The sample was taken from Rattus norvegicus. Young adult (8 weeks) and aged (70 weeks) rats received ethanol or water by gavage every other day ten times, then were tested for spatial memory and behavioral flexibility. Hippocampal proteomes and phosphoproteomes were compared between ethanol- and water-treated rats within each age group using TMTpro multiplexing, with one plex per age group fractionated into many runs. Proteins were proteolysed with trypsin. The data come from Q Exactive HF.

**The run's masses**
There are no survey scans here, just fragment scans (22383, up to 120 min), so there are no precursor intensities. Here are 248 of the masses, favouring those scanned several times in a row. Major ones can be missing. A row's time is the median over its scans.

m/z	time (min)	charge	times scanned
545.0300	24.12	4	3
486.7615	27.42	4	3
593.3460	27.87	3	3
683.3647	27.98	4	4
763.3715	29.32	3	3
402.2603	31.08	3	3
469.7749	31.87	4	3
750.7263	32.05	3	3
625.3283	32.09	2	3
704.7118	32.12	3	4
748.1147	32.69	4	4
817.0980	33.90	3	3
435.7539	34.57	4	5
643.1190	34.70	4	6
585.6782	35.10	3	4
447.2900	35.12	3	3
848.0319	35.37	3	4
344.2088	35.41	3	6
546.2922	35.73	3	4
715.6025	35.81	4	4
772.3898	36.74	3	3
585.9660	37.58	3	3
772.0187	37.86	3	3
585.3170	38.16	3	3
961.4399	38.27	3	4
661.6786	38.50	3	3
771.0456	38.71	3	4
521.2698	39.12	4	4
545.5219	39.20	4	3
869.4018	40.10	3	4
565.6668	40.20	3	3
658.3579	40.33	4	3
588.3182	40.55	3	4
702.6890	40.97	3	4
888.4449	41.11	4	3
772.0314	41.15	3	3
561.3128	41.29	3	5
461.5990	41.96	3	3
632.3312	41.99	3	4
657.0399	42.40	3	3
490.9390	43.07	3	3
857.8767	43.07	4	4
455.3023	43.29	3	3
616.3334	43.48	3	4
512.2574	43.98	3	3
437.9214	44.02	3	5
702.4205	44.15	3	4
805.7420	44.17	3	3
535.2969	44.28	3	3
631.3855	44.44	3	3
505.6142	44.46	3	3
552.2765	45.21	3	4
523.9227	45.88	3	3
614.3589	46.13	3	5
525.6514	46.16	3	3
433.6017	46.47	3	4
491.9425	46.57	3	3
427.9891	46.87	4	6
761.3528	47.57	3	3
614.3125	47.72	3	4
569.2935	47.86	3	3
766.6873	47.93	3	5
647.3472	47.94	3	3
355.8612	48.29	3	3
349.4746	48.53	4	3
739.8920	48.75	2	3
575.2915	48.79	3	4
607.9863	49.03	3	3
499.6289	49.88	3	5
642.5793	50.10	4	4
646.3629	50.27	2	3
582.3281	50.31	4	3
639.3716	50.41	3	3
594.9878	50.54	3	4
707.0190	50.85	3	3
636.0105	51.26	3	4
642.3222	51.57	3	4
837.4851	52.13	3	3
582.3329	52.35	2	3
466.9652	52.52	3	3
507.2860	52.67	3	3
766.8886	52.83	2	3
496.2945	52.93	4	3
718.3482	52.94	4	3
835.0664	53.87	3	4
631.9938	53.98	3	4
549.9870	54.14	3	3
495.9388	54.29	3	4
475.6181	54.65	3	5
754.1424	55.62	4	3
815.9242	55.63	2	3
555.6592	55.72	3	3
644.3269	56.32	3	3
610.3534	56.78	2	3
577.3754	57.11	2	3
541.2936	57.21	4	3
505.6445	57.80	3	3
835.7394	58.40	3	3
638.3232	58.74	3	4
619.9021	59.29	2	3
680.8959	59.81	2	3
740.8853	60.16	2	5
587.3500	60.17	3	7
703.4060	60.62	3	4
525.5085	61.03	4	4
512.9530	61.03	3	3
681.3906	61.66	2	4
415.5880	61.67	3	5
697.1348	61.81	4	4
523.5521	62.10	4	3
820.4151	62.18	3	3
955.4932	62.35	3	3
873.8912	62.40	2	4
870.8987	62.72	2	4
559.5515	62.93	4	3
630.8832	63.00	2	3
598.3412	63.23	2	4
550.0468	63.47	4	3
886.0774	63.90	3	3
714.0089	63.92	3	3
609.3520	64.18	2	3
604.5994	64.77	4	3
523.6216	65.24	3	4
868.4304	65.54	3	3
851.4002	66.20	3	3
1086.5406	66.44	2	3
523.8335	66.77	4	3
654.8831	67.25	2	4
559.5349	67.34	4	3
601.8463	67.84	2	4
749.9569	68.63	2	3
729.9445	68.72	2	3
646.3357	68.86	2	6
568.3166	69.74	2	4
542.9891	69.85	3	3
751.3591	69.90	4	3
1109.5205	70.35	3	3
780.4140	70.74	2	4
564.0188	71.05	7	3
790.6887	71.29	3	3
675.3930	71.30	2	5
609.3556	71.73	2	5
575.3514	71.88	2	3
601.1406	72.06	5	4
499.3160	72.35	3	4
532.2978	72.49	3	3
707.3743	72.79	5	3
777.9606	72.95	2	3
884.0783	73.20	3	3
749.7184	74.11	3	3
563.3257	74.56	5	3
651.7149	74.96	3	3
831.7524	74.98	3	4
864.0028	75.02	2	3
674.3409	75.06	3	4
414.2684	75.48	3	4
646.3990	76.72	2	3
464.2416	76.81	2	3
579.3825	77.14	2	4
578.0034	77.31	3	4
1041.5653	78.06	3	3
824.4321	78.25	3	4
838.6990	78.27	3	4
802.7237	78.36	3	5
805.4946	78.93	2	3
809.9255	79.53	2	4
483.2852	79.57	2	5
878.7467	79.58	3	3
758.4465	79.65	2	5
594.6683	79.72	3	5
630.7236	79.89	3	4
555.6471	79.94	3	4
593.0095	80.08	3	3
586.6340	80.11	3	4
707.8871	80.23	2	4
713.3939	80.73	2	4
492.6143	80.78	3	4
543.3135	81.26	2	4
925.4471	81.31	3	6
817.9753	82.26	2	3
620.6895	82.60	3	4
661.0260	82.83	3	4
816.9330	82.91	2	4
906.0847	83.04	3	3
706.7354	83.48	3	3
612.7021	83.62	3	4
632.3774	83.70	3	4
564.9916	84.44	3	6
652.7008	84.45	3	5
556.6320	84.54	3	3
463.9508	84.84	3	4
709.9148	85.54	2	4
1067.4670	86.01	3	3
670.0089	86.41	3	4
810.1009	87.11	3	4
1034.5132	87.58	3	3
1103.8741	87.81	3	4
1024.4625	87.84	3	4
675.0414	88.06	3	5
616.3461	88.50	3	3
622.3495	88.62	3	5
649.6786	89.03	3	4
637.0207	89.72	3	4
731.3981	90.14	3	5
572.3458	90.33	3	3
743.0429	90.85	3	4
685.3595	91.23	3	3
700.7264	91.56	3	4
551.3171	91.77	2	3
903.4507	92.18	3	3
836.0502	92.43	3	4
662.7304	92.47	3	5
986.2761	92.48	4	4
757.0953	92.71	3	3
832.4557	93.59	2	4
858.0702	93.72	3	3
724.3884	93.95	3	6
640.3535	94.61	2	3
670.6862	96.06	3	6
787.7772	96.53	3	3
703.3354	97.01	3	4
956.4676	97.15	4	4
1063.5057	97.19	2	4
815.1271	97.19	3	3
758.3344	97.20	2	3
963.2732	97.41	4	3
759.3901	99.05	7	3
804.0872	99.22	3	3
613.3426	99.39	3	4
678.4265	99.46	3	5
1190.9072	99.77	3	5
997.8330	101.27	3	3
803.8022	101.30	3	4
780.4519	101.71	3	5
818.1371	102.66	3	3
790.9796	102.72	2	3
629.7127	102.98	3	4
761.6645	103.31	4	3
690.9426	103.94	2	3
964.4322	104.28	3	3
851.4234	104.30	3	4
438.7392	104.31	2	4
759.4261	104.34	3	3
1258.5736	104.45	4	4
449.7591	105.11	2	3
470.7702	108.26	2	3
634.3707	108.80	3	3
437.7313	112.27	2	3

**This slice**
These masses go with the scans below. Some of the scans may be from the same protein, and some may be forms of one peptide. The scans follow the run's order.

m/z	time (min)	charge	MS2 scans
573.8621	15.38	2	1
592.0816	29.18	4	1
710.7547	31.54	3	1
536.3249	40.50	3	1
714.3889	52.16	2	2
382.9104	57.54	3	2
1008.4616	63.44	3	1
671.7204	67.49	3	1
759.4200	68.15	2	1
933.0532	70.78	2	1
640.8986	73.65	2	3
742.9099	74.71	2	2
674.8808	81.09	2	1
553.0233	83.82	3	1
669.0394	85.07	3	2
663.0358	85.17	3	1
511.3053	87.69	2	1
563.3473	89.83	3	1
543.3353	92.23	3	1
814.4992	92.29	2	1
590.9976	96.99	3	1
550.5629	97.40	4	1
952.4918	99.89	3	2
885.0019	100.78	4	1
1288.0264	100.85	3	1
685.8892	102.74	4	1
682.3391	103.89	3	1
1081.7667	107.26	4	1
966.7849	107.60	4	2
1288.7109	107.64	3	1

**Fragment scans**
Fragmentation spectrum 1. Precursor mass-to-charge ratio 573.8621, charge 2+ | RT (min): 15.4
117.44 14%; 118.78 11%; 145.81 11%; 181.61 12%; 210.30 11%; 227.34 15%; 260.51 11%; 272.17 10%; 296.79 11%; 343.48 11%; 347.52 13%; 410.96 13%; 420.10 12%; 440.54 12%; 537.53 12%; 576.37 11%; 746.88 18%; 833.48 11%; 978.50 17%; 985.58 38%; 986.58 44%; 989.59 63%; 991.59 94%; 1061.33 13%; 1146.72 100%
Peak assignments: 272.17 y2 +PR, 576.37 b3 +(+304.21)-VAT, 1146.72 p
What it could be:
1) (+304.21)-VATVSLPR (90%)

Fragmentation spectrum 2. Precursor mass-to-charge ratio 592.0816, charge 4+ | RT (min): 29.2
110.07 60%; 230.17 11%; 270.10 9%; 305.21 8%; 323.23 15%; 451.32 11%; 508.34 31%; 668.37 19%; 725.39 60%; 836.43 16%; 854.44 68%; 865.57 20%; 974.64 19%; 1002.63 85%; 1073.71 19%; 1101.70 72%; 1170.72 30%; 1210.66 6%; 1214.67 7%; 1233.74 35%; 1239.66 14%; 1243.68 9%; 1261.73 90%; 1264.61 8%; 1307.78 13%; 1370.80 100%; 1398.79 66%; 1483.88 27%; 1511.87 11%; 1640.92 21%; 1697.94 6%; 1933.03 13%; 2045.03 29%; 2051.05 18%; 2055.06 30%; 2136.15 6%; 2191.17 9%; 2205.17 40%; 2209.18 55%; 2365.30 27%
Peak assignments: 451.32 y1 +K(+304.21), 508.34 y2 +G, 668.37 y3 +C(+57.02), 725.39 y4 +G, 854.44 y5 +E, 1264.61 y8 +C(+57.02)HI, 865.57 b2 +(+304.21)-K(+304.21)Q, 1002.63 b3 +H, 1101.70 b4 +V, 1261.73 b5 +C(+57.02), 1398.79 b6 +H, 1511.87 b7 +I, 1640.92 b8 +E, 1697.94 b9 +G, 836.43 y5-H2O, 974.64 a3, 1073.71 a4, 1233.74 a5, 1370.80 a6, 1483.88 a7, 2365.30 p, 110.07 Imm-H, 305.21 tag ion
What it could be:
1) (+304.21)-K(+304.21)QHVC(+57.02)HIEGC(+57.02)GK(+304.21) (99%)

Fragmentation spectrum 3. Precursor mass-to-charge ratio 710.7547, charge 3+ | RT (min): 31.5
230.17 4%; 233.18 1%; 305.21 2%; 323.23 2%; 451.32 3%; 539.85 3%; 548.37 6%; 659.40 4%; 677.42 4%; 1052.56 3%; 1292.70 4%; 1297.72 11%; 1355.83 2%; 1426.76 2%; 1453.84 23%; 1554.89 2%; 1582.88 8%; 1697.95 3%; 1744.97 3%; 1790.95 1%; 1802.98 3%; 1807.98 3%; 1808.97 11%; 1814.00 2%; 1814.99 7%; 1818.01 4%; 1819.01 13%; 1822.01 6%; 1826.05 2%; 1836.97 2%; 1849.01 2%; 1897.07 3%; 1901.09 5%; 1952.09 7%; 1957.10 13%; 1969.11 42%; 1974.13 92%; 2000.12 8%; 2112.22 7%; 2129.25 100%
Peak assignments: 451.32 y1 +K(+304.21), 548.37 y2 +P, 677.42 y3 +E, 1052.56 y6 +PYD, 539.85 b4 2+, 1453.84 b7 +PYD, 1582.88 b8 +E, 659.40 y3-H2O, 1554.89 a8, 305.21 tag ion
What it could be:
1) (+304.21)-K(+304.21)ANRPYDEPK(+304.21) (90%)

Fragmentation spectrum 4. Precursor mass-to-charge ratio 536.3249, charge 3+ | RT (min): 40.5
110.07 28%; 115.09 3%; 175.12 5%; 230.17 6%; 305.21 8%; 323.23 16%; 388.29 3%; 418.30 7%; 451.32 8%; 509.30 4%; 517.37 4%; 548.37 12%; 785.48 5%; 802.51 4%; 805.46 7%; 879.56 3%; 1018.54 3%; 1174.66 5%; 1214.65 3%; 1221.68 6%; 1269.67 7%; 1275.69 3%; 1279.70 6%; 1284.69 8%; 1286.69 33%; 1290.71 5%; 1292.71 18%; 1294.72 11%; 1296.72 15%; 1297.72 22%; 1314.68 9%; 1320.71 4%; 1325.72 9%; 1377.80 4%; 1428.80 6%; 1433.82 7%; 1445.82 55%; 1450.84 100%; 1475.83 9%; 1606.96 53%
Peak assignments: 451.32 y1 +K(+304.21), 548.37 y2 +P, 805.46 y4 +PC(+57.02), 418.30 b1 +(+304.21)-L, 517.37 b2 +V, 802.51 b4 +ER, 785.48 b4-NH3, 1606.96 p, 305.21 tag ion
What it could be:
1) (+304.21)-LVERPC(+57.02)PK(+304.21) (90%)

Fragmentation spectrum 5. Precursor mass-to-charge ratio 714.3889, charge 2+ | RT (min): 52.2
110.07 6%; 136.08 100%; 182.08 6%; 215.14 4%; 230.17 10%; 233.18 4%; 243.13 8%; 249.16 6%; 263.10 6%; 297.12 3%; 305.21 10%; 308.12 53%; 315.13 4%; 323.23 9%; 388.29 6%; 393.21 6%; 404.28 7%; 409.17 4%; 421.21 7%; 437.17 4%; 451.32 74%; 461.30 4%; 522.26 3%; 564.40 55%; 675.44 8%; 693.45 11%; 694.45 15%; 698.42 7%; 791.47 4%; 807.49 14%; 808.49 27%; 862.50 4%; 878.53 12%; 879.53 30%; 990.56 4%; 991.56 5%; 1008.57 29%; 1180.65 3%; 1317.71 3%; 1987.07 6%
Peak assignments: 451.32 y1 +K(+304.21), 564.40 y2 +L, 693.45 y3 +E, 807.49 y4 +N, 878.53 y5 +A, 308.12 b3 +SGY, 421.21 b4 +I, 675.44 y3-H2O, 393.21 a4, 215.14 int. IE-CO, 243.13 int. IE, 297.12 int. EAN-H2O, 315.13 int. EAN, 136.08 Imm-Y, 305.21 tag ion
What it could be:
1) SGYIEANELK(+304.21) (99%)

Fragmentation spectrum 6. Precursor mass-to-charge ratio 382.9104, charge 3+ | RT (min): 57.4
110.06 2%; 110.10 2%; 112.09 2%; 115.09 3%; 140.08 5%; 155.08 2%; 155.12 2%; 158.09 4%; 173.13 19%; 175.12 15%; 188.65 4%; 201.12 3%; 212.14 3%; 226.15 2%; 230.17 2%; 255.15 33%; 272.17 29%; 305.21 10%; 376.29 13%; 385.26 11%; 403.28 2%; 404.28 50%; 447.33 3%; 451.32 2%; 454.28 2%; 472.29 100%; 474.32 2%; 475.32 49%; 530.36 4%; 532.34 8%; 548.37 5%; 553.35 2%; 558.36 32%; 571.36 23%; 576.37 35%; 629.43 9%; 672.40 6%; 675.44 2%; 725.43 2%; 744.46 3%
Peak assignments: 175.12 y1 +R, 272.17 y2 +P, 385.26 y3 +L, 472.29 y4 +S, 571.36 y5 +V, 672.40 y6 +T, 404.28 b1 +(+304.21)-V, 475.32 b2 +A, 576.37 b3 +T, 675.44 b4 +V, 158.09 y1-NH3, 255.15 y2-NH3, 454.28 y4-H2O, 553.35 y5-H2O, 725.43 y7-H2O, 558.36 b3-H2O, 744.46 b5-H2O, 376.29 a1, 447.33 a2, 548.37 a3, 173.13 int. TV-CO, 201.12 int. TV, 112.09 Imm-R-NH3, 305.21 tag ion
What it could be:
1) (+304.21)-VATVSLPR (99%)

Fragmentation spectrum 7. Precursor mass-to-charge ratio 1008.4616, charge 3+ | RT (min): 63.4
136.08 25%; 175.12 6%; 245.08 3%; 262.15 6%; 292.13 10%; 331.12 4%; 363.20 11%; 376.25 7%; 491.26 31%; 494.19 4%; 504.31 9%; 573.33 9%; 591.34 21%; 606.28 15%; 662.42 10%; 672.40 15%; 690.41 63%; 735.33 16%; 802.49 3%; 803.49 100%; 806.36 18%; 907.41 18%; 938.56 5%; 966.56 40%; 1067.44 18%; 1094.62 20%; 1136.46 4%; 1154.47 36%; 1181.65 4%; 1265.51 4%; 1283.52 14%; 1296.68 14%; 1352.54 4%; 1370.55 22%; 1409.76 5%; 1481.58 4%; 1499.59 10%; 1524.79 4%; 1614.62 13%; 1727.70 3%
Peak assignments: 175.12 y1 +R, 262.15 y2 +S, 363.20 y3 +T, 491.26 y5 +GA, 606.28 y6 +D, 735.33 y7 +E, 806.36 y8 +A, 907.41 y9 +T, 1067.44 y10 +C(+57.02), 1154.47 y11 +S, 1283.52 y12 +E, 1370.55 y13 +S, 1499.59 y14 +E, 1614.62 y15 +D, 1727.70 y16 +L, 376.25 b1 +(+304.21)-A, 504.31 b2 +Q, 591.34 b3 +S, 690.41 b4 +V, 803.49 b5 +L, 966.56 b6 +Y, 1094.62 b7 +Q, 1181.65 b8 +S, 1296.68 b9 +D, 1409.76 b10 +L, 1524.79 b11 +D, 1136.46 y11-H2O, 1265.51 y12-H2O, 1352.54 y13-H2O, 1481.58 y14-H2O, 573.33 b3-H2O, 672.40 b4-H2O, 662.42 a4, 938.56 a6, 245.08 int. DE, 292.13 int. YQ, 331.12 int. QSD, 494.19 int. YQSD, 136.08 Imm-Y
What it could be:
1) (+304.21)-AQSVLYQSDLDESESC(+57.02)TAEDGATSR (99%)

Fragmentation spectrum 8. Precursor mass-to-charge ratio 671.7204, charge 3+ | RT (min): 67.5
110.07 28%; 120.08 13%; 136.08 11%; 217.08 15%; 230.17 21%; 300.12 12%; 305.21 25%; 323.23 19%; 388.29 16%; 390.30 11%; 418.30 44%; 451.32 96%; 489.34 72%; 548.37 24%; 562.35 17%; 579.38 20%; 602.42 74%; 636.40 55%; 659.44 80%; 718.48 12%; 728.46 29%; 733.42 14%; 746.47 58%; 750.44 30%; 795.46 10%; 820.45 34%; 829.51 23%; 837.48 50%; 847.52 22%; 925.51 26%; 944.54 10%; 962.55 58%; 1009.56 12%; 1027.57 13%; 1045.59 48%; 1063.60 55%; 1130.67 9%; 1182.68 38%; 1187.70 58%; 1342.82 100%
Peak assignments: 451.32 y1 +K(+304.21), 579.38 y2 +Q, 636.40 y3 +G, 750.44 y4 +N, 837.48 y5 +S, 418.30 b1 +(+304.21)-L, 489.34 b2 +A, 602.42 b3 +L, 659.44 b4 +G, 746.47 b5 +S, 847.52 b6 +T, 962.55 b7 +D, 1063.60 b8 +T, 562.35 y2-NH3, 733.42 y4-NH3, 820.45 y5-NH3, 728.46 b5-H2O, 829.51 b6-H2O, 944.54 b7-H2O, 1045.59 b8-H2O, 390.30 a1, 718.48 a5, 217.08 int. TD, 305.21 tag ion
What it could be:
1) (+304.21)-LALGSTDTLSNGQK(+304.21) (99%)

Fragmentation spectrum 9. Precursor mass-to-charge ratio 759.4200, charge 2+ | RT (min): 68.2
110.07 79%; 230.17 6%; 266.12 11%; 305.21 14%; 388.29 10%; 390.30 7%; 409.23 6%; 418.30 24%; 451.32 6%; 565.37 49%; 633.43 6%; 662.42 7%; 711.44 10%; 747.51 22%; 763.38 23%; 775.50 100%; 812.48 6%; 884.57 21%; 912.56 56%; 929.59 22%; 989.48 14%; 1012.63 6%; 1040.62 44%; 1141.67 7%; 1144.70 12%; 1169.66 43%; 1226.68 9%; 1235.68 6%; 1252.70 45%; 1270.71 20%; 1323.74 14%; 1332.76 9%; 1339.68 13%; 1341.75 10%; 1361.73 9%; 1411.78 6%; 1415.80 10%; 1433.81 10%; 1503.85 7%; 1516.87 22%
Peak assignments: 418.30 b1 +(+304.21)-L, 565.37 b2 +F, 662.42 b3 +P, 775.50 b4 +L, 912.56 b5 +H, 1040.62 b6 +Q, 1169.66 b7 +E, 1270.71 b8 +T, 1341.75 b9 +A, 1252.70 b8-H2O, 1323.74 b9-H2O, 390.30 a1, 747.51 a4, 884.57 a5, 1012.63 a6, 1141.67 a7, 266.12 int. HQ, 110.07 Imm-H, 305.21 tag ion
What it could be:
1) (+304.21)-LFPLHQETAAS (99%)

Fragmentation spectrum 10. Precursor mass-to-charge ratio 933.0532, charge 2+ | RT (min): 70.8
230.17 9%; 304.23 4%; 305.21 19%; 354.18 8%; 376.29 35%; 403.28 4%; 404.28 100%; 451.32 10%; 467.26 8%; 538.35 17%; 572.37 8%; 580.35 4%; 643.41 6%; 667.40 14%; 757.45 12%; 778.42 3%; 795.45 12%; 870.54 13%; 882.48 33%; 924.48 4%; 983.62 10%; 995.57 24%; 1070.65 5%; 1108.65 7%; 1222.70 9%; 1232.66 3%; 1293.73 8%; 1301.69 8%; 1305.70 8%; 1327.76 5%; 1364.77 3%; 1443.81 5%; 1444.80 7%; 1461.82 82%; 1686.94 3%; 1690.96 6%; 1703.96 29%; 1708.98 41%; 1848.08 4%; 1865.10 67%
Peak assignments: 451.32 y1 +K(+304.21), 538.35 y2 +S, 667.40 y3 +E, 795.45 y4 +Q, 882.48 y5 +S, 995.57 y6 +L, 1108.65 y7 +I, 1222.70 y8 +N, 1293.73 y9 +A, 1364.77 y10 +A, 1461.82 y11 +P, 404.28 b1 +(+304.21)-V, 572.37 b3 +PA, 643.41 b4 +A, 757.45 b5 +N, 870.54 b6 +I, 983.62 b7 +L, 1070.65 b8 +S, 1327.76 b10 +QE, 778.42 y4-NH3, 1443.81 y11-H2O, 1444.80 y11-NH3, 376.29 a1, 1865.10 p, 354.18 int. PAAN, 467.26 int. PAANI, 580.35 int. PAANIL, 305.21 tag ion
What it could be:
1) (+304.21)-VPAANILSQESK(+304.21) (99%)

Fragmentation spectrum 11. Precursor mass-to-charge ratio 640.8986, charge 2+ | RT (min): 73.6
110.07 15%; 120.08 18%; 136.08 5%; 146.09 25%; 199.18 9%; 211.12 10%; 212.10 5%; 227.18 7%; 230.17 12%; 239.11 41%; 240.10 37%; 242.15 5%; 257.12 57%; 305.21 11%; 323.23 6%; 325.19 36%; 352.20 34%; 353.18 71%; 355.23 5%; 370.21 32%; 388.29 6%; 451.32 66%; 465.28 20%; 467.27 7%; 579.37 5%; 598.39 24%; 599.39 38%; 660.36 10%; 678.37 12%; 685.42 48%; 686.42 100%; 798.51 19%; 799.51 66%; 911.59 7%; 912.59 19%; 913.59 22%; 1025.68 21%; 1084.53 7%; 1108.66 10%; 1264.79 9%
Peak assignments: 451.32 y1 +K(+304.21), 598.39 y2 +F, 685.42 y3 +S, 798.51 y4 +L, 911.59 y5 +L, 257.12 b2 +QQ, 370.21 b3 +I, 239.11 b2-H2O, 240.10 b2-NH3, 352.20 b3-H2O, 353.18 b3-NH3, 465.28 b4-H2O, 199.18 int. IL-CO, 227.18 int. IL, 242.15 int. QI, 355.23 int. QIL, 120.08 Imm-F, 305.21 tag ion
What it could be:
1) QQILLSFK(+304.21) (99%)

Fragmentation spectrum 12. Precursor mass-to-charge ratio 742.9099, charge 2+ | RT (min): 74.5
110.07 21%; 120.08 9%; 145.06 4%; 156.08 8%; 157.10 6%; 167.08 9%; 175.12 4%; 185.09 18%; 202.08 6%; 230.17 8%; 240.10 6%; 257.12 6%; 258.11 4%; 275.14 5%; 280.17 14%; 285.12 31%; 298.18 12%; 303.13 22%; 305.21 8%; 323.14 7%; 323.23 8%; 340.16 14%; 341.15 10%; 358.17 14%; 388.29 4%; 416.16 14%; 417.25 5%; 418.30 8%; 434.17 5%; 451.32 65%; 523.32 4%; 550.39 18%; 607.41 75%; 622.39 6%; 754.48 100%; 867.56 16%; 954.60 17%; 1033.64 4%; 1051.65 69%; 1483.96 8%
Peak assignments: 451.32 y1 +K(+304.21), 550.39 y2 +V, 607.41 y3 +G, 754.48 y4 +F, 867.56 y5 +I, 954.60 y6 +S, 1051.65 y7 +P, 145.06 b2 +SG, 202.08 b3 +G, 303.13 b4 +T, 434.17 b5 +M, 1033.64 y7-H2O, 285.12 b4-H2O, 416.16 b5-H2O, 275.14 a4, 157.10 int. GV, 167.08 int. PS-H2O, 185.09 int. PS, 280.17 int. PSI-H2O, 298.18 int. PSI, 417.25 int. IFGV, 120.08 Imm-F, 305.21 tag ion
What it could be:
1) SGGTMPSIFGVK(+304.21) (99%)

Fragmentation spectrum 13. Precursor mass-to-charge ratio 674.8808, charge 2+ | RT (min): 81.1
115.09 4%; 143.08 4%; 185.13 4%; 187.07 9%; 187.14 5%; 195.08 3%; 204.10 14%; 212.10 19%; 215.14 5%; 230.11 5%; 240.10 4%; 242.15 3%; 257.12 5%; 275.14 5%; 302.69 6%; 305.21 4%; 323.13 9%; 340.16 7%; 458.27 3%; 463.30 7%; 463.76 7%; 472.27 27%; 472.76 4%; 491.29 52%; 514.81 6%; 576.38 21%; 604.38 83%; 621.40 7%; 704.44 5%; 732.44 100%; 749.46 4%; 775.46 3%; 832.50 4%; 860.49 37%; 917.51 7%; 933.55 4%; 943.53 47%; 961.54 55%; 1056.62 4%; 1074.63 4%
Peak assignments: 204.10 y2 +AN, 275.14 y3 +A, 491.29 b1 +(+304.21)-W, 604.38 b2 +I, 732.44 b3 +Q, 860.49 b4 +Q, 961.54 b5 +T, 1074.63 b6 +I, 187.07 y2-NH3, 257.12 y3-H2O, 943.53 b5-H2O, 1056.62 b6-H2O, 463.30 a1, 576.38 a2, 704.44 a3, 832.50 a4, 933.55 a5, 115.09 int. AA-CO, 143.08 int. AA, 185.13 int. IA, 187.14 int. TI-CO, 212.10 int. QT-H2O, 215.14 int. TI, 230.11 int. QT, 242.15 int. IQ, 305.21 tag ion
What it could be:
1) (+304.21)-WIQQTIAAN (99%)

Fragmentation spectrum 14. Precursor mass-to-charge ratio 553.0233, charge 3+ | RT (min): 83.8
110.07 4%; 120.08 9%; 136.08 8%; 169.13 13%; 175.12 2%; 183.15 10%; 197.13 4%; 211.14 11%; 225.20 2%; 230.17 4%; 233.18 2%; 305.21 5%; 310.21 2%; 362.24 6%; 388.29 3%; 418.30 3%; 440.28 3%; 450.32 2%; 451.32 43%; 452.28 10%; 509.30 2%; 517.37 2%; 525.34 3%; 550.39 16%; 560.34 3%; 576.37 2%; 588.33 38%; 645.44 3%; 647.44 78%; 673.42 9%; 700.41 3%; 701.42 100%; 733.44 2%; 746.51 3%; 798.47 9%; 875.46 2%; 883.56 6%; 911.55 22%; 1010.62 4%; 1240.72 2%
Peak assignments: 451.32 y1 +K(+304.21), 550.39 y2 +V, 647.44 y3 +P, 746.51 y4 +V, 362.24 b1 +(+304.21)-G, 588.33 b3 +PE, 701.42 b4 +L, 798.47 b5 +P, 911.55 b6 +L, 1010.62 b7 +V, 560.34 a3, 673.42 a4, 883.56 a6, 169.13 int. VP-CO, 183.15 int. LP-CO, 197.13 int. VP, 211.14 int. LP, 310.21 int. PLV, 305.21 tag ion
What it could be:
1) (+304.21)-GPELPLVPVK(+304.21) (99%)

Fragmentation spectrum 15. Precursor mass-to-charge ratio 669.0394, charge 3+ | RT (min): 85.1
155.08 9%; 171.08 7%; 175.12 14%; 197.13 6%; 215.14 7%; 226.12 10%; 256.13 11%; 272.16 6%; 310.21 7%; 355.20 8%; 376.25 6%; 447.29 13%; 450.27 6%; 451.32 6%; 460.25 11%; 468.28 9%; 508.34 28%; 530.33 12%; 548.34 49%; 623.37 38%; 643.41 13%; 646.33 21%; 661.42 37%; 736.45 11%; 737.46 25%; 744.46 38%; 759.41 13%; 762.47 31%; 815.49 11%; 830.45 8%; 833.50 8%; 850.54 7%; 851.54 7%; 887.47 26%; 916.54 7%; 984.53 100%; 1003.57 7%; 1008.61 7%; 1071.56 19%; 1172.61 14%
Peak assignments: 175.12 y1 +R, 460.25 y4 +GLD, 646.33 y5 +W, 759.41 y6 +L, 830.45 y7 +A, 887.47 y8 +G, 984.53 y9 +P, 1071.56 y10 +S, 1172.61 y11 +T, 376.25 b1 +(+304.21)-A, 447.29 b2 +A, 548.34 b3 +T, 661.42 b4 +I, 762.47 b5 +T, 833.50 b6 +A, 530.33 b3-H2O, 643.41 b4-H2O, 744.46 b5-H2O, 815.49 b6-H2O, 916.54 b7-H2O, 1003.57 b8-H2O, 155.08 int. PG, 197.13 int. TI-H2O, 215.14 int. TI, 226.12 int. PGA
What it could be:
1) (+304.21)-AATITATSPGALWGLDR (99%)

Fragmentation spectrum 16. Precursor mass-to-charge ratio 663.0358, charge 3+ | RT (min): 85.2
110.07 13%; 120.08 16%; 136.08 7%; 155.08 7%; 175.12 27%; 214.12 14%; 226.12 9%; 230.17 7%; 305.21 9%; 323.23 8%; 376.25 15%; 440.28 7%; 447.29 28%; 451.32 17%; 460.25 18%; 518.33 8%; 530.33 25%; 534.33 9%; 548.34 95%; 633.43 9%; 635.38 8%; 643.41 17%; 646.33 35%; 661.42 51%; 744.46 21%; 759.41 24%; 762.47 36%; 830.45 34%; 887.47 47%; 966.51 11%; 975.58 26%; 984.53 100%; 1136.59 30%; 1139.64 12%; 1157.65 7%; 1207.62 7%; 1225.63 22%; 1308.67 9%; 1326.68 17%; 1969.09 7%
Relative to scan 15, this peptide measures about 18.01 Da lighter. Shared peaks include scan 15's b5, y1, y4, y5, y6, y7, y8 and y9.
Peak assignments: 175.12 y1 +R, 460.25 y4 +GLD, 646.33 y5 +W, 759.41 y6 +L, 830.45 y7 +A, 887.47 y8 +G, 984.53 y9 +P, 1225.63 y12 +AT(-18.01)S, 1326.68 y13 +T, 376.25 b1 +(+304.21)-A, 447.29 b2 +A, 548.34 b3 +T, 661.42 b4 +I, 762.47 b5 +T, 1157.65 b10, 966.51 y9-H2O, 1136.59 y11-H2O, 1207.62 y12-H2O, 1308.67 y13-H2O, 530.33 b3-H2O, 643.41 b4-H2O, 744.46 b5-H2O, 1139.64 b10-H2O, 633.43 a4, 155.08 int. AT(-18.01), 226.12 int. PGA, 305.21 tag ion
What it could be:
1) (+304.21)-AATITAT(-18.01)SPGALWGLDR (80%)
2) (+304.21)-AATITATS(-18.01)PGALWGLDR (10%)

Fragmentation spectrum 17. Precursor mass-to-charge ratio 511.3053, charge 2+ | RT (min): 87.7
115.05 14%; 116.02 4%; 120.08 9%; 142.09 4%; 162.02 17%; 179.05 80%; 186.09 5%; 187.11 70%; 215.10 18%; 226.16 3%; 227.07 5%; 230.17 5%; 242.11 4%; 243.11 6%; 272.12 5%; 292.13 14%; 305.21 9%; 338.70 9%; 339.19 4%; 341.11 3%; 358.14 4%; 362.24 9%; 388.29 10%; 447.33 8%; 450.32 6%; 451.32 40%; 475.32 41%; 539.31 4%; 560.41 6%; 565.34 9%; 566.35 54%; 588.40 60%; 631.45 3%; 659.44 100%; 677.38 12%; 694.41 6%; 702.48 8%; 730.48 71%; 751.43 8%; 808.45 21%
Peak assignments: 179.05 y1 +C(+57.02), 292.13 y2 +I, 362.24 b1 +(+304.21)-G, 475.32 b2 +L, 588.40 b3 +I, 659.44 b4 +A, 730.48 b5 +A, 447.33 a2, 560.41 a3, 631.45 a4, 702.48 a5, 305.21 tag ion
What it could be:
1) (+304.21)-GLIAAIC(+57.02) (95%)
2) (+304.21)-GILAAIC(+57.02) (5%)

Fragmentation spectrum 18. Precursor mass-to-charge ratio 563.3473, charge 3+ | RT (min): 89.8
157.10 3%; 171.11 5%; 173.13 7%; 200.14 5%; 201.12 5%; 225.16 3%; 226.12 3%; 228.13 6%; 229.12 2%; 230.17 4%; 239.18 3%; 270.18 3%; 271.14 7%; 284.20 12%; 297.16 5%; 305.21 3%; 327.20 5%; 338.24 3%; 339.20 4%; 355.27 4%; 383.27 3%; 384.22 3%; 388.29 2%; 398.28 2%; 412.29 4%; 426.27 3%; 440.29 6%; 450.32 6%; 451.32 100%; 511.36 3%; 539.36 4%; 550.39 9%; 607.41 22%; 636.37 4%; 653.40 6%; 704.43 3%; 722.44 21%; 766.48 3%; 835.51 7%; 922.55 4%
Peak assignments: 451.32 y1 +K(+304.21), 550.39 y2 +V, 607.41 y3 +G, 722.44 y4 +D, 835.51 y5 +L, 922.55 y6 +S, 171.11 b2 +LG, 284.20 b3 +L, 383.27 b4 +V, 440.29 b5 +G, 539.36 b6 +V, 653.40 b7 +N, 766.48 b8 +L, 704.43 y4-H2O, 636.37 b7-NH3, 355.27 a4, 412.29 a5, 511.36 a6, 157.10 int. VG, 173.13 int. LS-CO, 200.14 int. NL-CO, 201.12 int. LS, 228.13 int. NL, 229.12 int. LD, 270.18 int. GLV, 271.14 int. GVN, 327.20 int. VNL, 384.22 int. GVNL, 305.21 tag ion
What it could be:
1) LGLVGVNLSLDGVK(+304.21) (99%)

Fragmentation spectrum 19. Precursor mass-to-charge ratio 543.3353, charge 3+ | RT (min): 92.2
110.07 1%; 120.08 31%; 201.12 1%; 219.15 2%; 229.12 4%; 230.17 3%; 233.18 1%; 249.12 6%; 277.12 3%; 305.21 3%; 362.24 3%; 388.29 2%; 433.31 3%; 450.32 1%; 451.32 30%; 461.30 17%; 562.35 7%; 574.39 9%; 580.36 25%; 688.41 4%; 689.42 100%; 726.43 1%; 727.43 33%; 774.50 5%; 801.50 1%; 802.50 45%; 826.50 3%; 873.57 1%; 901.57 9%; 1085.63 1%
Peak assignments: 451.32 y1 +K(+304.21), 580.36 y2 +E, 727.43 y3 +F, 826.50 y4 +V, 362.24 b1 +(+304.21)-G, 461.30 b2 +V, 574.39 b3 +I, 689.42 b4 +D, 802.50 b5 +L, 901.57 b6 +V, 562.35 y2-H2O, 433.31 a2, 774.50 a5, 873.57 a6, 201.12 int. ID-CO, 229.12 int. ID, 249.12 int. FE-CO, 277.12 int. FE, 120.08 Imm-F, 305.21 tag ion
What it could be:
1) (+304.21)-GVIDLVFEK(+304.21) (99%)

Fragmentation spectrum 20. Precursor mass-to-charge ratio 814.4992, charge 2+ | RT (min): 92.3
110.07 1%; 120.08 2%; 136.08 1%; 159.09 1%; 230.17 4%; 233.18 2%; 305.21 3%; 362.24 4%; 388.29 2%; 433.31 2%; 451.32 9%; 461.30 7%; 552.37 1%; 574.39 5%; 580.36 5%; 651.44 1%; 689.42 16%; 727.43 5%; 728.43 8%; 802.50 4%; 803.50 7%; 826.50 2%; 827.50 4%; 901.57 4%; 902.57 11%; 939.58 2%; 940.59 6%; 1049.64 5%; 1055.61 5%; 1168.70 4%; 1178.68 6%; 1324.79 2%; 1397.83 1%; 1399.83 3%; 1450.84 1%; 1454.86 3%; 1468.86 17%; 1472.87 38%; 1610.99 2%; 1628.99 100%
The same neutral mass as scan 19, in a different charge state and at about the same time. Shared peaks include scan 19's b3, b4, b5, b6, y1, y2, y3 and y4.
Peak assignments: 451.32 y1 +K(+304.21), 580.36 y2 +E, 727.43 y3 +F, 826.50 y4 +V, 939.58 y5 +L, 362.24 b1 +(+304.21)-G, 461.30 b2 +V, 574.39 b3 +I, 689.42 b4 +D, 802.50 b5 +L, 901.57 b6 +V, 433.31 a2, 120.08 Imm-F, 305.21 tag ion
What it could be:
1) (+304.21)-GVIDLVFEK(+304.21) (99%)

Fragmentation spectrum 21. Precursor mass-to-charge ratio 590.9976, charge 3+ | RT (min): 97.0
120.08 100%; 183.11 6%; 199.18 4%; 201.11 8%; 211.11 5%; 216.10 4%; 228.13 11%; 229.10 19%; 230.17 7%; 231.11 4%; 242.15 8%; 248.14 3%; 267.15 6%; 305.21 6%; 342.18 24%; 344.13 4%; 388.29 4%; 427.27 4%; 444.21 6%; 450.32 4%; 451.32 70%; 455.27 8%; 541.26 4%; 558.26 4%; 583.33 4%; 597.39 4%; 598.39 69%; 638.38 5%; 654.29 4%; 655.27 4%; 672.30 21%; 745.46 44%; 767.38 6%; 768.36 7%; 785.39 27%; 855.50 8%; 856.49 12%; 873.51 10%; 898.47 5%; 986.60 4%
Peak assignments: 451.32 y1 +K(+304.21), 598.39 y2 +F, 745.46 y3 +F, 873.51 y4 +Q, 986.60 y5 +L, 228.13 b2 +LN, 444.21 b4 +TD, 541.26 b5 +P, 672.30 b6 +M, 785.39 b7 +L, 898.47 b8 +L, 855.50 y4-H2O, 856.49 y4-NH3, 211.11 b2-NH3, 654.29 b6-H2O, 655.27 b6-NH3, 767.38 b7-H2O, 768.36 b7-NH3, 201.11 int. PM-CO, 216.10 int. NT, 229.10 int. PM, 242.15 int. LQ, 342.18 int. PML, 344.13 int. DPM, 455.27 int. PMLL, 583.33 int. PMLLQ, 120.08 Imm-F, 305.21 tag ion
What it could be:
1) LNTDPMLLQFFK(+304.21) (99%)

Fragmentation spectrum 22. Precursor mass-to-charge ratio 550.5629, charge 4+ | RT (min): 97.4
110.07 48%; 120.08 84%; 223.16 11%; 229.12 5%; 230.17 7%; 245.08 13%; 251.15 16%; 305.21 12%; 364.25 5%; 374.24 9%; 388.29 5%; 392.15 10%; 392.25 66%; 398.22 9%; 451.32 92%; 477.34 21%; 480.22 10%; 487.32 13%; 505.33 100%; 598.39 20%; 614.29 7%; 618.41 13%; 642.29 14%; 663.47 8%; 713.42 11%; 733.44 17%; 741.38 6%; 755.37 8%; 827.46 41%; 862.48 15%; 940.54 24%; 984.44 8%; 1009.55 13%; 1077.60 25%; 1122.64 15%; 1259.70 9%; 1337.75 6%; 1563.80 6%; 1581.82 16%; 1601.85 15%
Peak assignments: 451.32 y1 +K(+304.21), 598.39 y2 +F, 713.42 y3 +D, 827.46 y4 +N, 940.54 y5 +I, 1077.60 y6 +H, 1337.75 y8 +FL, 1581.82 y10 +DE, 392.25 b1 +(+304.21)-S, 505.33 b2 +I, 618.41 b3 +I, 733.44 b4 +D, 862.48 b5 +E, 1009.55 b6 +F, 1122.64 b7 +L, 1259.70 b8 +H, 1601.85 b11 +IND, 1563.80 y10-H2O, 487.32 b2-H2O, 364.25 a1, 477.34 a2, 223.16 int. LH-CO, 229.12 int. ID, 245.08 int. DE, 251.15 int. LH, 392.15 int. DEF, 398.22 int. FLH, 480.22 int. HIND, 110.07 Imm-H, 120.08 Imm-F, 305.21 tag ion
What it could be:
1) (+304.21)-SIIDEFLHINDFK(+304.21) (99%)

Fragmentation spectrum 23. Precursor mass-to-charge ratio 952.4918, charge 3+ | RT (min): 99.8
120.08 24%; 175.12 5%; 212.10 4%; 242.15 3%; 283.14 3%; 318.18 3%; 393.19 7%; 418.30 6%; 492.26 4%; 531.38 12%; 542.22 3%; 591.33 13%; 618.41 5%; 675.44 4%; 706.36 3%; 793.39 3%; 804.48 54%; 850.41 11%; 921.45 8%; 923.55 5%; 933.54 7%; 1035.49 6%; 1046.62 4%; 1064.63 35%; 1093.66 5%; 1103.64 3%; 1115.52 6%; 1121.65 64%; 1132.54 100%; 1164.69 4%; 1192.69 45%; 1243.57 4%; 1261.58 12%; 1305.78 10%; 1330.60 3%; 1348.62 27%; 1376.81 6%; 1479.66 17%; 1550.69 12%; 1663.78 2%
Peak assignments: 175.12 y1 +R, 393.19 y3 +SM, 492.26 y4 +V, 591.33 y5 +V, 706.36 y6 +D, 793.39 y7 +S, 850.41 y8 +G, 921.45 y9 +A, 1035.49 y10 +N, 1132.54 y11 +P, 1261.58 y12 +E, 1348.62 y13 +S, 1479.66 y14 +M, 1550.69 y15 +A, 1663.78 y16 +L, 418.30 b1 +(+304.21)-L, 531.38 b2 +I, 618.41 b3 +S, 675.44 b4 +G, 804.48 b5 +E, 1064.63 b7 +FI, 1121.65 b8 +G, 1192.69 b9 +A, 1305.78 b10 +L, 1376.81 b11 +A, 1115.52 y11-NH3, 1243.57 y12-H2O, 1330.60 y13-H2O, 933.54 b6-H2O, 1046.62 b7-H2O, 1103.64 b8-H2O, 1093.66 a8, 1164.69 a9, 212.10 int. PN, 242.15 int. IGA, 283.14 int. PNA, 318.18 int. FIG, 542.22 int. PNAGSD, 120.08 Imm-F
What it could be:
1) (+304.21)-LISGEFIGALAMSEPNAGSDVVSMR (99%)

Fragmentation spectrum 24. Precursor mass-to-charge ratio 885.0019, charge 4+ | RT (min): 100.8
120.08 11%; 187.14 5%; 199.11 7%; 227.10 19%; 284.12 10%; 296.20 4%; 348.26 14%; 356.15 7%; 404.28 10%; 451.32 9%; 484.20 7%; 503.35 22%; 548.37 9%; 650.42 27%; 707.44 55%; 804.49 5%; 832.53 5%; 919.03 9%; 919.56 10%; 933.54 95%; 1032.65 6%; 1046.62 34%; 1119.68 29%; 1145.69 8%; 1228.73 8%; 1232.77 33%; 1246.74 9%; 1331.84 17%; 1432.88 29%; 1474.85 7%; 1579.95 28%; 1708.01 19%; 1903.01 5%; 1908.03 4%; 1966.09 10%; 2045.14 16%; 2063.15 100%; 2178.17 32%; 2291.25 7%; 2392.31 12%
Peak assignments: 451.32 y1 +K(+304.21), 548.37 y2 +P, 832.53 y5 +AGR, 919.56 y6 +S, 1032.65 y7 +L, 1119.68 y8 +S, 1232.77 y9 +L, 1331.84 y10 +V, 1432.88 y11 +T, 1579.95 y12 +F, 1708.01 y13 +Q, 919.03 y14 2+ +E, 1966.09 y15 +E, 2063.15 y16 +P, 2178.17 y17 +D, 2291.25 y18 +L, 2392.31 y19 +T, 404.28 b1 +(+304.21)-V, 503.35 b2 +V, 650.42 b3 +F, 707.44 b4 +G, 804.49 b5 +P, 933.54 b6 +E, 1046.62 b7 +L, 1145.69 b8 +V, 1246.74 b9 +T, 1474.85 b11 +LD, 2045.14 y16-H2O, 1228.73 b9-H2O, 199.11 int. PE-CO, 227.10 int. PE, 284.12 int. GPE, 356.15 int. PEE, 484.20 int. PEEQ, 120.08 Imm-F
What it could be:
1) (+304.21)-VVFGPELVTLDPEEQFTVLSLSAGRPK(+304.21) (99%)

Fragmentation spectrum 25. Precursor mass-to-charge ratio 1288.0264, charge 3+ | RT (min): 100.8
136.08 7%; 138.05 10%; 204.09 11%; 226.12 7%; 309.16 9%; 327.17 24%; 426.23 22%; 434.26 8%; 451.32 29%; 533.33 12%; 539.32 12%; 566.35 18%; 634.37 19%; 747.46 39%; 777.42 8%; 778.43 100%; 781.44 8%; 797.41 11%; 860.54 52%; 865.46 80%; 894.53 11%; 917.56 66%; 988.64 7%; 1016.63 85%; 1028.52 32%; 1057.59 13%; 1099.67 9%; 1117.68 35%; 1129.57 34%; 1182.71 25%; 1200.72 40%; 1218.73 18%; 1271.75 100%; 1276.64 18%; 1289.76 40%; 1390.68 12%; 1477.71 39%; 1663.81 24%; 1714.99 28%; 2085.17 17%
Peak assignments: 451.32 y1 +K(+304.21), 566.35 y2 +D, 778.43 y4 +PD, 865.46 y5 +S, 1028.52 y6 +Y, 1129.57 y7 +T, 1276.64 y8 +F, 1390.68 y9 +N, 1477.71 y10 +S, 1663.81 y12 +SV, 434.26 b1 +(+304.21)-E, 533.33 b2 +V, 634.37 b3 +T, 747.46 b4 +I, 860.54 b5 +L, 917.56 b6 +G, 1016.63 b7 +V, 1117.68 b8 +T, 1218.73 b9 +T, 1289.76 b10 +A, 1714.99 b14, 1099.67 b8-H2O, 1200.72 b9-H2O, 1271.75 b10-H2O, 988.64 a7, 309.16 int. PTQ-H2O, 327.17 int. PTQ, 426.23 int. PTQV, 539.32 int. PTQVL, 136.08 Imm-Y
What it could be:
1) (+304.21)-EVTILGVTTAPTQVLSNGISVSNFTYSPDDK(+304.21) (99%)

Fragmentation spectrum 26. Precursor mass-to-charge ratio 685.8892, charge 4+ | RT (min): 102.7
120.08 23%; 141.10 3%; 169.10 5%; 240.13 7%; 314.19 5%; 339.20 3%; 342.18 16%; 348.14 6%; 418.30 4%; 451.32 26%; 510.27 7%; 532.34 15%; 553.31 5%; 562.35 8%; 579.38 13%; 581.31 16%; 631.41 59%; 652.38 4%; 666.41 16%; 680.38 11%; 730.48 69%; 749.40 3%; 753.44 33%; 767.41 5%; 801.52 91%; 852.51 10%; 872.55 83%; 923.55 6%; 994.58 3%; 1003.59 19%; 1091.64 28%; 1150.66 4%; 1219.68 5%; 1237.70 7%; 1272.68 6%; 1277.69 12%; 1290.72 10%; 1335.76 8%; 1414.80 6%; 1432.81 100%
Peak assignments: 451.32 y1 +K(+304.21), 579.38 y2 +Q, 666.41 y3 +S, 753.44 y4 +S, 852.51 y5 +V, 923.55 y6 +A, 994.58 y7 +A, 1091.64 y8 +P, 1335.76 y10 +PF, 1432.81 y11 +P, 418.30 b1 +(+304.21)-I, 532.34 b2 +N, 631.41 b3 +V, 730.48 b4 +V, 801.52 b5 +A, 872.55 b6 +A, 1003.59 b7 +M, 1150.66 b8 +F, 1237.70 b9 +S, 562.35 y2-NH3, 1414.80 y11-H2O, 1219.68 b9-H2O, 1290.72 b10-H2O, 141.10 int. AP-CO, 169.10 int. AP, 240.13 int. PAA, 339.20 int. PAAV, 342.18 int. PPF, 510.27 int. PPFPA, 581.31 int. PPFPAA, 120.08 Imm-F
What it could be:
1) (+304.21)-INVVAAMFSAPPFPAAVSSQK(+304.21) (99%)

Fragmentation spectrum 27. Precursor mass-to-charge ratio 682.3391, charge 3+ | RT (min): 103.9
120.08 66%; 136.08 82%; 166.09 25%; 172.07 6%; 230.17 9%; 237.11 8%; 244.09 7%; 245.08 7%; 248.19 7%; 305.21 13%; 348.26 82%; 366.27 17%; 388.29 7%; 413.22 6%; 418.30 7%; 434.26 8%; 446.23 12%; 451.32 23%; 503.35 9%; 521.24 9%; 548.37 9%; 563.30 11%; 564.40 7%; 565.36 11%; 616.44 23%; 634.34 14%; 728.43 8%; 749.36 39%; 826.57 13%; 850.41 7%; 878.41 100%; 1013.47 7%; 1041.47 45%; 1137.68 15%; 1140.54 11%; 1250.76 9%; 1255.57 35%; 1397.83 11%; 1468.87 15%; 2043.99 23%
Peak assignments: 166.09 y1 +F, 434.26 b1 +(+304.21)-E, 563.30 b2 +E, 634.34 b3 +A, 749.36 b4 +D, 878.41 b5 +E, 1041.47 b6 +Y, 1140.54 b7 +V, 1255.57 b8 +D, 850.41 a5, 1013.47 a6, 172.07 int. NG, 245.08 int. DE, 120.08 Imm-F, 136.08 Imm-Y, 305.21 tag ion
What it could be:
1) (+304.21)-EEADEYVDIGALNGVF (99%)

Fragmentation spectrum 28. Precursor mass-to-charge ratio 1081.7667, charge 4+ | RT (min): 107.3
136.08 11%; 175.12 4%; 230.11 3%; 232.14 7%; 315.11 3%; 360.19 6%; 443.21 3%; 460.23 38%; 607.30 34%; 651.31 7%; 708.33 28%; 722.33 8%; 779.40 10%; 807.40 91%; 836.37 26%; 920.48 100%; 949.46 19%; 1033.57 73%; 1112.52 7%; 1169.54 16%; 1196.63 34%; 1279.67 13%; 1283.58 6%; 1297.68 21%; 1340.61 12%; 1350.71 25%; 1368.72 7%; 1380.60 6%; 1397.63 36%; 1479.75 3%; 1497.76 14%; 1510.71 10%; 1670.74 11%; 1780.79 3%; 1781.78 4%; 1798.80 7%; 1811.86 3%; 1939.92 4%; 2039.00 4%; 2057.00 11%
Peak assignments: 175.12 y1 +R, 232.14 y2 +G, 460.23 y4 +PM, 607.30 y5 +F, 722.33 y6 +D, 836.37 y7 +N, 949.46 y8 +I, 1112.52 y9 +Y, 1169.54 y10 +G, 1283.58 y11 +N, 1340.61 y12 +G, 1397.63 y13 +G, 1510.71 y14 +L, 1670.74 y15 +C(+57.02), 1798.80 y16 +Q, 651.31 b3 +(+304.21)-DC(+57.02)A, 708.33 b4 +G, 807.40 b5 +V, 920.48 b6 +I, 1033.57 b7 +L, 1196.63 b8 +Y, 1297.68 b9 +T, 1368.72 b10 +A, 1497.76 b11 +E, 2057.00 b16, 443.21 y4-NH3, 1380.60 y13-NH3, 1780.79 y16-H2O, 1781.78 y16-NH3, 1279.67 b9-H2O, 1350.71 b10-H2O, 1479.75 b11-H2O, 1811.86 b14-H2O, 1939.92 b15-H2O, 2039.00 b16-H2O, 779.40 a5, 230.11 int. TQ, 136.08 Imm-Y
What it could be:
1) (+304.21)-DC(+57.02)AGVILYTAEC(+57.02)ATQVALDGIQC(+57.02)LGGNGYINDFPMGR (99%)

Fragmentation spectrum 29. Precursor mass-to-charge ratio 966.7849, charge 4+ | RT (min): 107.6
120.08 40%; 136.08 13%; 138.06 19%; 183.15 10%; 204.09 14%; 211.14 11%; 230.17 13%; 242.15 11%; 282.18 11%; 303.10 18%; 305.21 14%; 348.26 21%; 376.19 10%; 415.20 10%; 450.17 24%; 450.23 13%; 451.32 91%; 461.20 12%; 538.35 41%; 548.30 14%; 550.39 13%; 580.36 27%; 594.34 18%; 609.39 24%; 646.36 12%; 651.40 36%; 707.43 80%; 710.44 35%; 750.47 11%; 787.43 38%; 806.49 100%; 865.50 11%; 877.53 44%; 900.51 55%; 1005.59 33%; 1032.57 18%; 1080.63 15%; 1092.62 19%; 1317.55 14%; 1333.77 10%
Peak assignments: 451.32 y1 +K(+304.21), 580.36 y2 +E, 651.40 y3 +A, 750.47 y4 +V, 865.50 y5 +D, 594.34 b3 +(+304.21)-TST, 707.43 b4 +L, 806.49 b5 +V, 877.53 b6 +A, 1005.59 b7 +Q, 1092.62 b8 +S, 1333.77 b10 +QI, 242.15 int. QI, 376.19 int. FID, 120.08 Imm-F, 305.21 tag ion
What it could be:
1) (+304.21)-TSTLVAQSQIGFIDFIVEPTFSVLTDVAEK(+304.21) (90%)

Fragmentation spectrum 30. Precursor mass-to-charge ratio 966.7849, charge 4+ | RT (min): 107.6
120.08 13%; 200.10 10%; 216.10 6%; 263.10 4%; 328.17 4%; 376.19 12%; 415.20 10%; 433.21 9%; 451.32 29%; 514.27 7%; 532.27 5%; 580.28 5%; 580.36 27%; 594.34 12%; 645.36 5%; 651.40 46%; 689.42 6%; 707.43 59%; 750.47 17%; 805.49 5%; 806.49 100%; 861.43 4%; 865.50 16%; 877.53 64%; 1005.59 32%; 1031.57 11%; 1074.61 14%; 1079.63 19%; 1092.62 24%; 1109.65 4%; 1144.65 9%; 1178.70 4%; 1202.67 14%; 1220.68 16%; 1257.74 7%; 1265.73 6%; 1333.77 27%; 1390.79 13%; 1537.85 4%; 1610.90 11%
The same precursor as scan 29 and at about the same time. The peaks in common include that scan's b7, b8, b10, y1, y2, y3, y4 and y5.
Peak assignments: 451.32 y1 +K(+304.21), 580.36 y2 +E, 651.40 y3 +A, 750.47 y4 +V, 865.50 y5 +D, 1079.63 y7 +LT, 1178.70 y8 +V, 1265.73 y9 +S, 1610.90 y12 +PTF, 594.34 b3 +(+304.21)-TST, 707.43 b4 +L, 806.49 b5 +V, 877.53 b6 +A, 1005.59 b7 +Q, 1092.62 b8 +S, 1220.68 b9 +Q, 1333.77 b10 +I, 1390.79 b11 +G, 1537.85 b12 +F, 689.42 b4-H2O, 1074.61 b8-H2O, 1202.67 b9-H2O, 200.10 int. AQ, 216.10 int. QS, 263.10 int. DF, 376.19 int. FID, 433.21 int. GFID, 532.27 int. PTFSV, 645.36 int. PTFSVL, 120.08 Imm-F
What it could be:
1) (+304.21)-TSTLVAQSQIGFIDFIVEPTFSVLTDVAEK(+304.21) (99%)

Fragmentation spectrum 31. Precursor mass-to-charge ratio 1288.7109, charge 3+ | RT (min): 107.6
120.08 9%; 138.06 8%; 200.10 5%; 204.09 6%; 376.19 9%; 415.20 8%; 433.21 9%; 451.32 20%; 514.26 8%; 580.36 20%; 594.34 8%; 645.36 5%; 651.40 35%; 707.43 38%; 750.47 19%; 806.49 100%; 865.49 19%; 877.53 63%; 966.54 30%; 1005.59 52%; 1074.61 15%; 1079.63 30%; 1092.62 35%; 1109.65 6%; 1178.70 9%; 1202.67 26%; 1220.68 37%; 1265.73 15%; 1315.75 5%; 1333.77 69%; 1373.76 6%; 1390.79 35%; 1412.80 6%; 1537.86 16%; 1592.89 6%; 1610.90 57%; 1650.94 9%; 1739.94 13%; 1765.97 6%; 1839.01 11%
The same neutral mass as scan 29, at another charge and at about the same time. Recurring here: that scan's b7, b8, b10, y1, y2, y3, y4 and y5.
Peak assignments: 451.32 y1 +K(+304.21), 580.36 y2 +E, 651.40 y3 +A, 750.47 y4 +V, 865.49 y5 +D, 966.54 y6 +T, 1079.63 y7 +L, 1178.70 y8 +V, 1265.73 y9 +S, 1412.80 y10 +F, 1610.90 y12 +PT, 1739.94 y13 +E, 1839.01 y14 +V, 594.34 b3 +(+304.21)-TST, 707.43 b4 +L, 806.49 b5 +V, 877.53 b6 +A, 1005.59 b7 +Q, 1092.62 b8 +S, 1220.68 b9 +Q, 1333.77 b10 +I, 1390.79 b11 +G, 1537.86 b12 +F, 1650.94 b13 +I, 1765.97 b14 +D, 1592.89 y12-H2O, 1074.61 b8-H2O, 1202.67 b9-H2O, 1315.75 b10-H2O, 1373.76 b11-NH3, 200.10 int. AQ, 376.19 int. FID, 415.20 int. AQSQ, 433.21 int. GFID, 120.08 Imm-F
What it could be:
1) (+304.21)-TSTLVAQSQIGFIDFIVEPTFSVLTDVAEK(+304.21) (99%)

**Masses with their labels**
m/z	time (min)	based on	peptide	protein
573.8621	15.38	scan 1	(+304.21)-VATVSLPR	Trypsin (P00761) of Sus scrofa, a contaminant
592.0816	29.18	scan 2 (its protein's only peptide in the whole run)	(+304.21)-K(+304.21)QHVC(+57.02)HIEGC(+57.02)GK(+304.21)	Sp4 (rests on one peptide)
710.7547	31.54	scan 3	(+304.21)-K(+304.21)ANRPYDEPK(+304.21)	Calb2
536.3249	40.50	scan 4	(+304.21)-LVERPC(+57.02)PK(+304.21)	Adgrl1
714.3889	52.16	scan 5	SGYIEANELK(+304.21)	Calb2
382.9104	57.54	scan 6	(+304.21)-VATVSLPR	Trypsin (P00761) of Sus scrofa, a contaminant
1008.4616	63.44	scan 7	(+304.21)-AQSVLYQSDLDESESC(+57.02)TAEDGATSR	Adgrl1
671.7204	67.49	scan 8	(+304.21)-LALGSTDTLSNGQK(+304.21)	Psd
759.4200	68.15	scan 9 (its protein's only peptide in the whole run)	(+304.21)-LFPLHQETAAS	Kif5a (rests on one peptide)
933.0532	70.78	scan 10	(+304.21)-VPAANILSQESK(+304.21)	Ivd
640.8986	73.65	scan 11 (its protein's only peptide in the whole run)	QQILLSFK(+304.21)	Anxa11 (rests on one peptide)
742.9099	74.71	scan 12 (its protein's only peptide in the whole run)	SGGTMPSIFGVK(+304.21)	Amer2 (rests on one peptide)
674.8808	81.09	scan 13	(+304.21)-WIQQTIAAN	Trypsin (P00761) of Sus scrofa, a contaminant
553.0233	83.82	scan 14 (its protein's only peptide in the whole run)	(+304.21)-GPELPLVPVK(+304.21)	Snrnp40 (rests on one peptide)
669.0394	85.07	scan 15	(+304.21)-AATITATSPGALWGLDR	Prkar2b
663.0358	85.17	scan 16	(+304.21)-AATITAT(-18.01)SPGALWGLDR (site uncertain)	Prkar2b
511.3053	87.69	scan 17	(+304.21)-GLIAAIC(+57.02)	Park7 (or a close relative)
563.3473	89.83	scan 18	LGLVGVNLSLDGVK(+304.21)	Acly
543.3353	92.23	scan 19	(+304.21)-GVIDLVFEK(+304.21)	Eif4g3
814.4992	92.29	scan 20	(+304.21)-GVIDLVFEK(+304.21)	Eif4g3
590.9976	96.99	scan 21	LNTDPMLLQFFK(+304.21)	Usp7
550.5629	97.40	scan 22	(+304.21)-SIIDEFLHINDFK(+304.21)	Eif4g3
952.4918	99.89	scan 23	(+304.21)-LISGEFIGALAMSEPNAGSDVVSMR	Ivd
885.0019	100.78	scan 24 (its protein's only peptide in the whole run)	(+304.21)-VVFGPELVTLDPEEQFTVLSLSAGRPK(+304.21)	Mvp (rests on one peptide)
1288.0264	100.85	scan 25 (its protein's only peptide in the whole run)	(+304.21)-EVTILGVTTAPTQVLSNGISVSNFTYSPDDK(+304.21)	Gaa (rests on one peptide)
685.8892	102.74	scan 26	(+304.21)-INVVAAMFSAPPFPAAVSSQK(+304.21)	Psd
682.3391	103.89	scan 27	(+304.21)-EEADEYVDIGALNGVF	Acly
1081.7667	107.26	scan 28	(+304.21)-DC(+57.02)AGVILYTAEC(+57.02)ATQVALDGIQC(+57.02)LGGNGYINDFPMGR	Ivd
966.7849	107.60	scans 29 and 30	(+304.21)-TSTLVAQSQIGFIDFIVEPTFSVLTDVAEK(+304.21)	Pde1b
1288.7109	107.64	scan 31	(+304.21)-TSTLVAQSQIGFIDFIVEPTFSVLTDVAEK(+304.21)	Pde1b

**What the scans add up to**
- Scans 1, 6 and 13: 2 peptides of Trypsin (P00761, Sus scrofa), a common contaminant. These scans cover residues 108-115 and 223-231 of its 231 residues.
- Scans 3 and 5: 2 peptides of Calretinin (Calb2, P47728). These scans cover residues 124-133 and 142-151 of its 271 residues.
- Scans 4 and 7: 2 peptides of Adhesion G protein-coupled receptor L1 (Adgrl1, O88917). These scans cover residues 498-505 and 1390-1414 of its 1515 residues.
- Scans 8 and 26: 2 peptides of PH and SEC7 domain-containing protein 1 (Psd, Q9ESQ7). These scans cover residues 164-177 and 489-509 of its 649 residues.
- Scans 10, 23 and 28: 3 peptides of Isovaleryl-CoA dehydrogenase, mitochondrial (Ivd, P12007). These scans cover residues 154-178, 261-272 and 357-393 of its 424 residues.
- Scans 18 and 27: 2 peptides of ATP-citrate synthase (Acly, P16638). These scans cover residues 69-82 and 1045-1060 of its 1100 residues.
- Scans 19, 20 and 22: 2 peptides of Eukaryotic translation initiation factor 4 gamma, 3 (Eif4g3, A0A8I6A378). These scans cover residues 975-983 and 1412-1424 of its 1769 residues.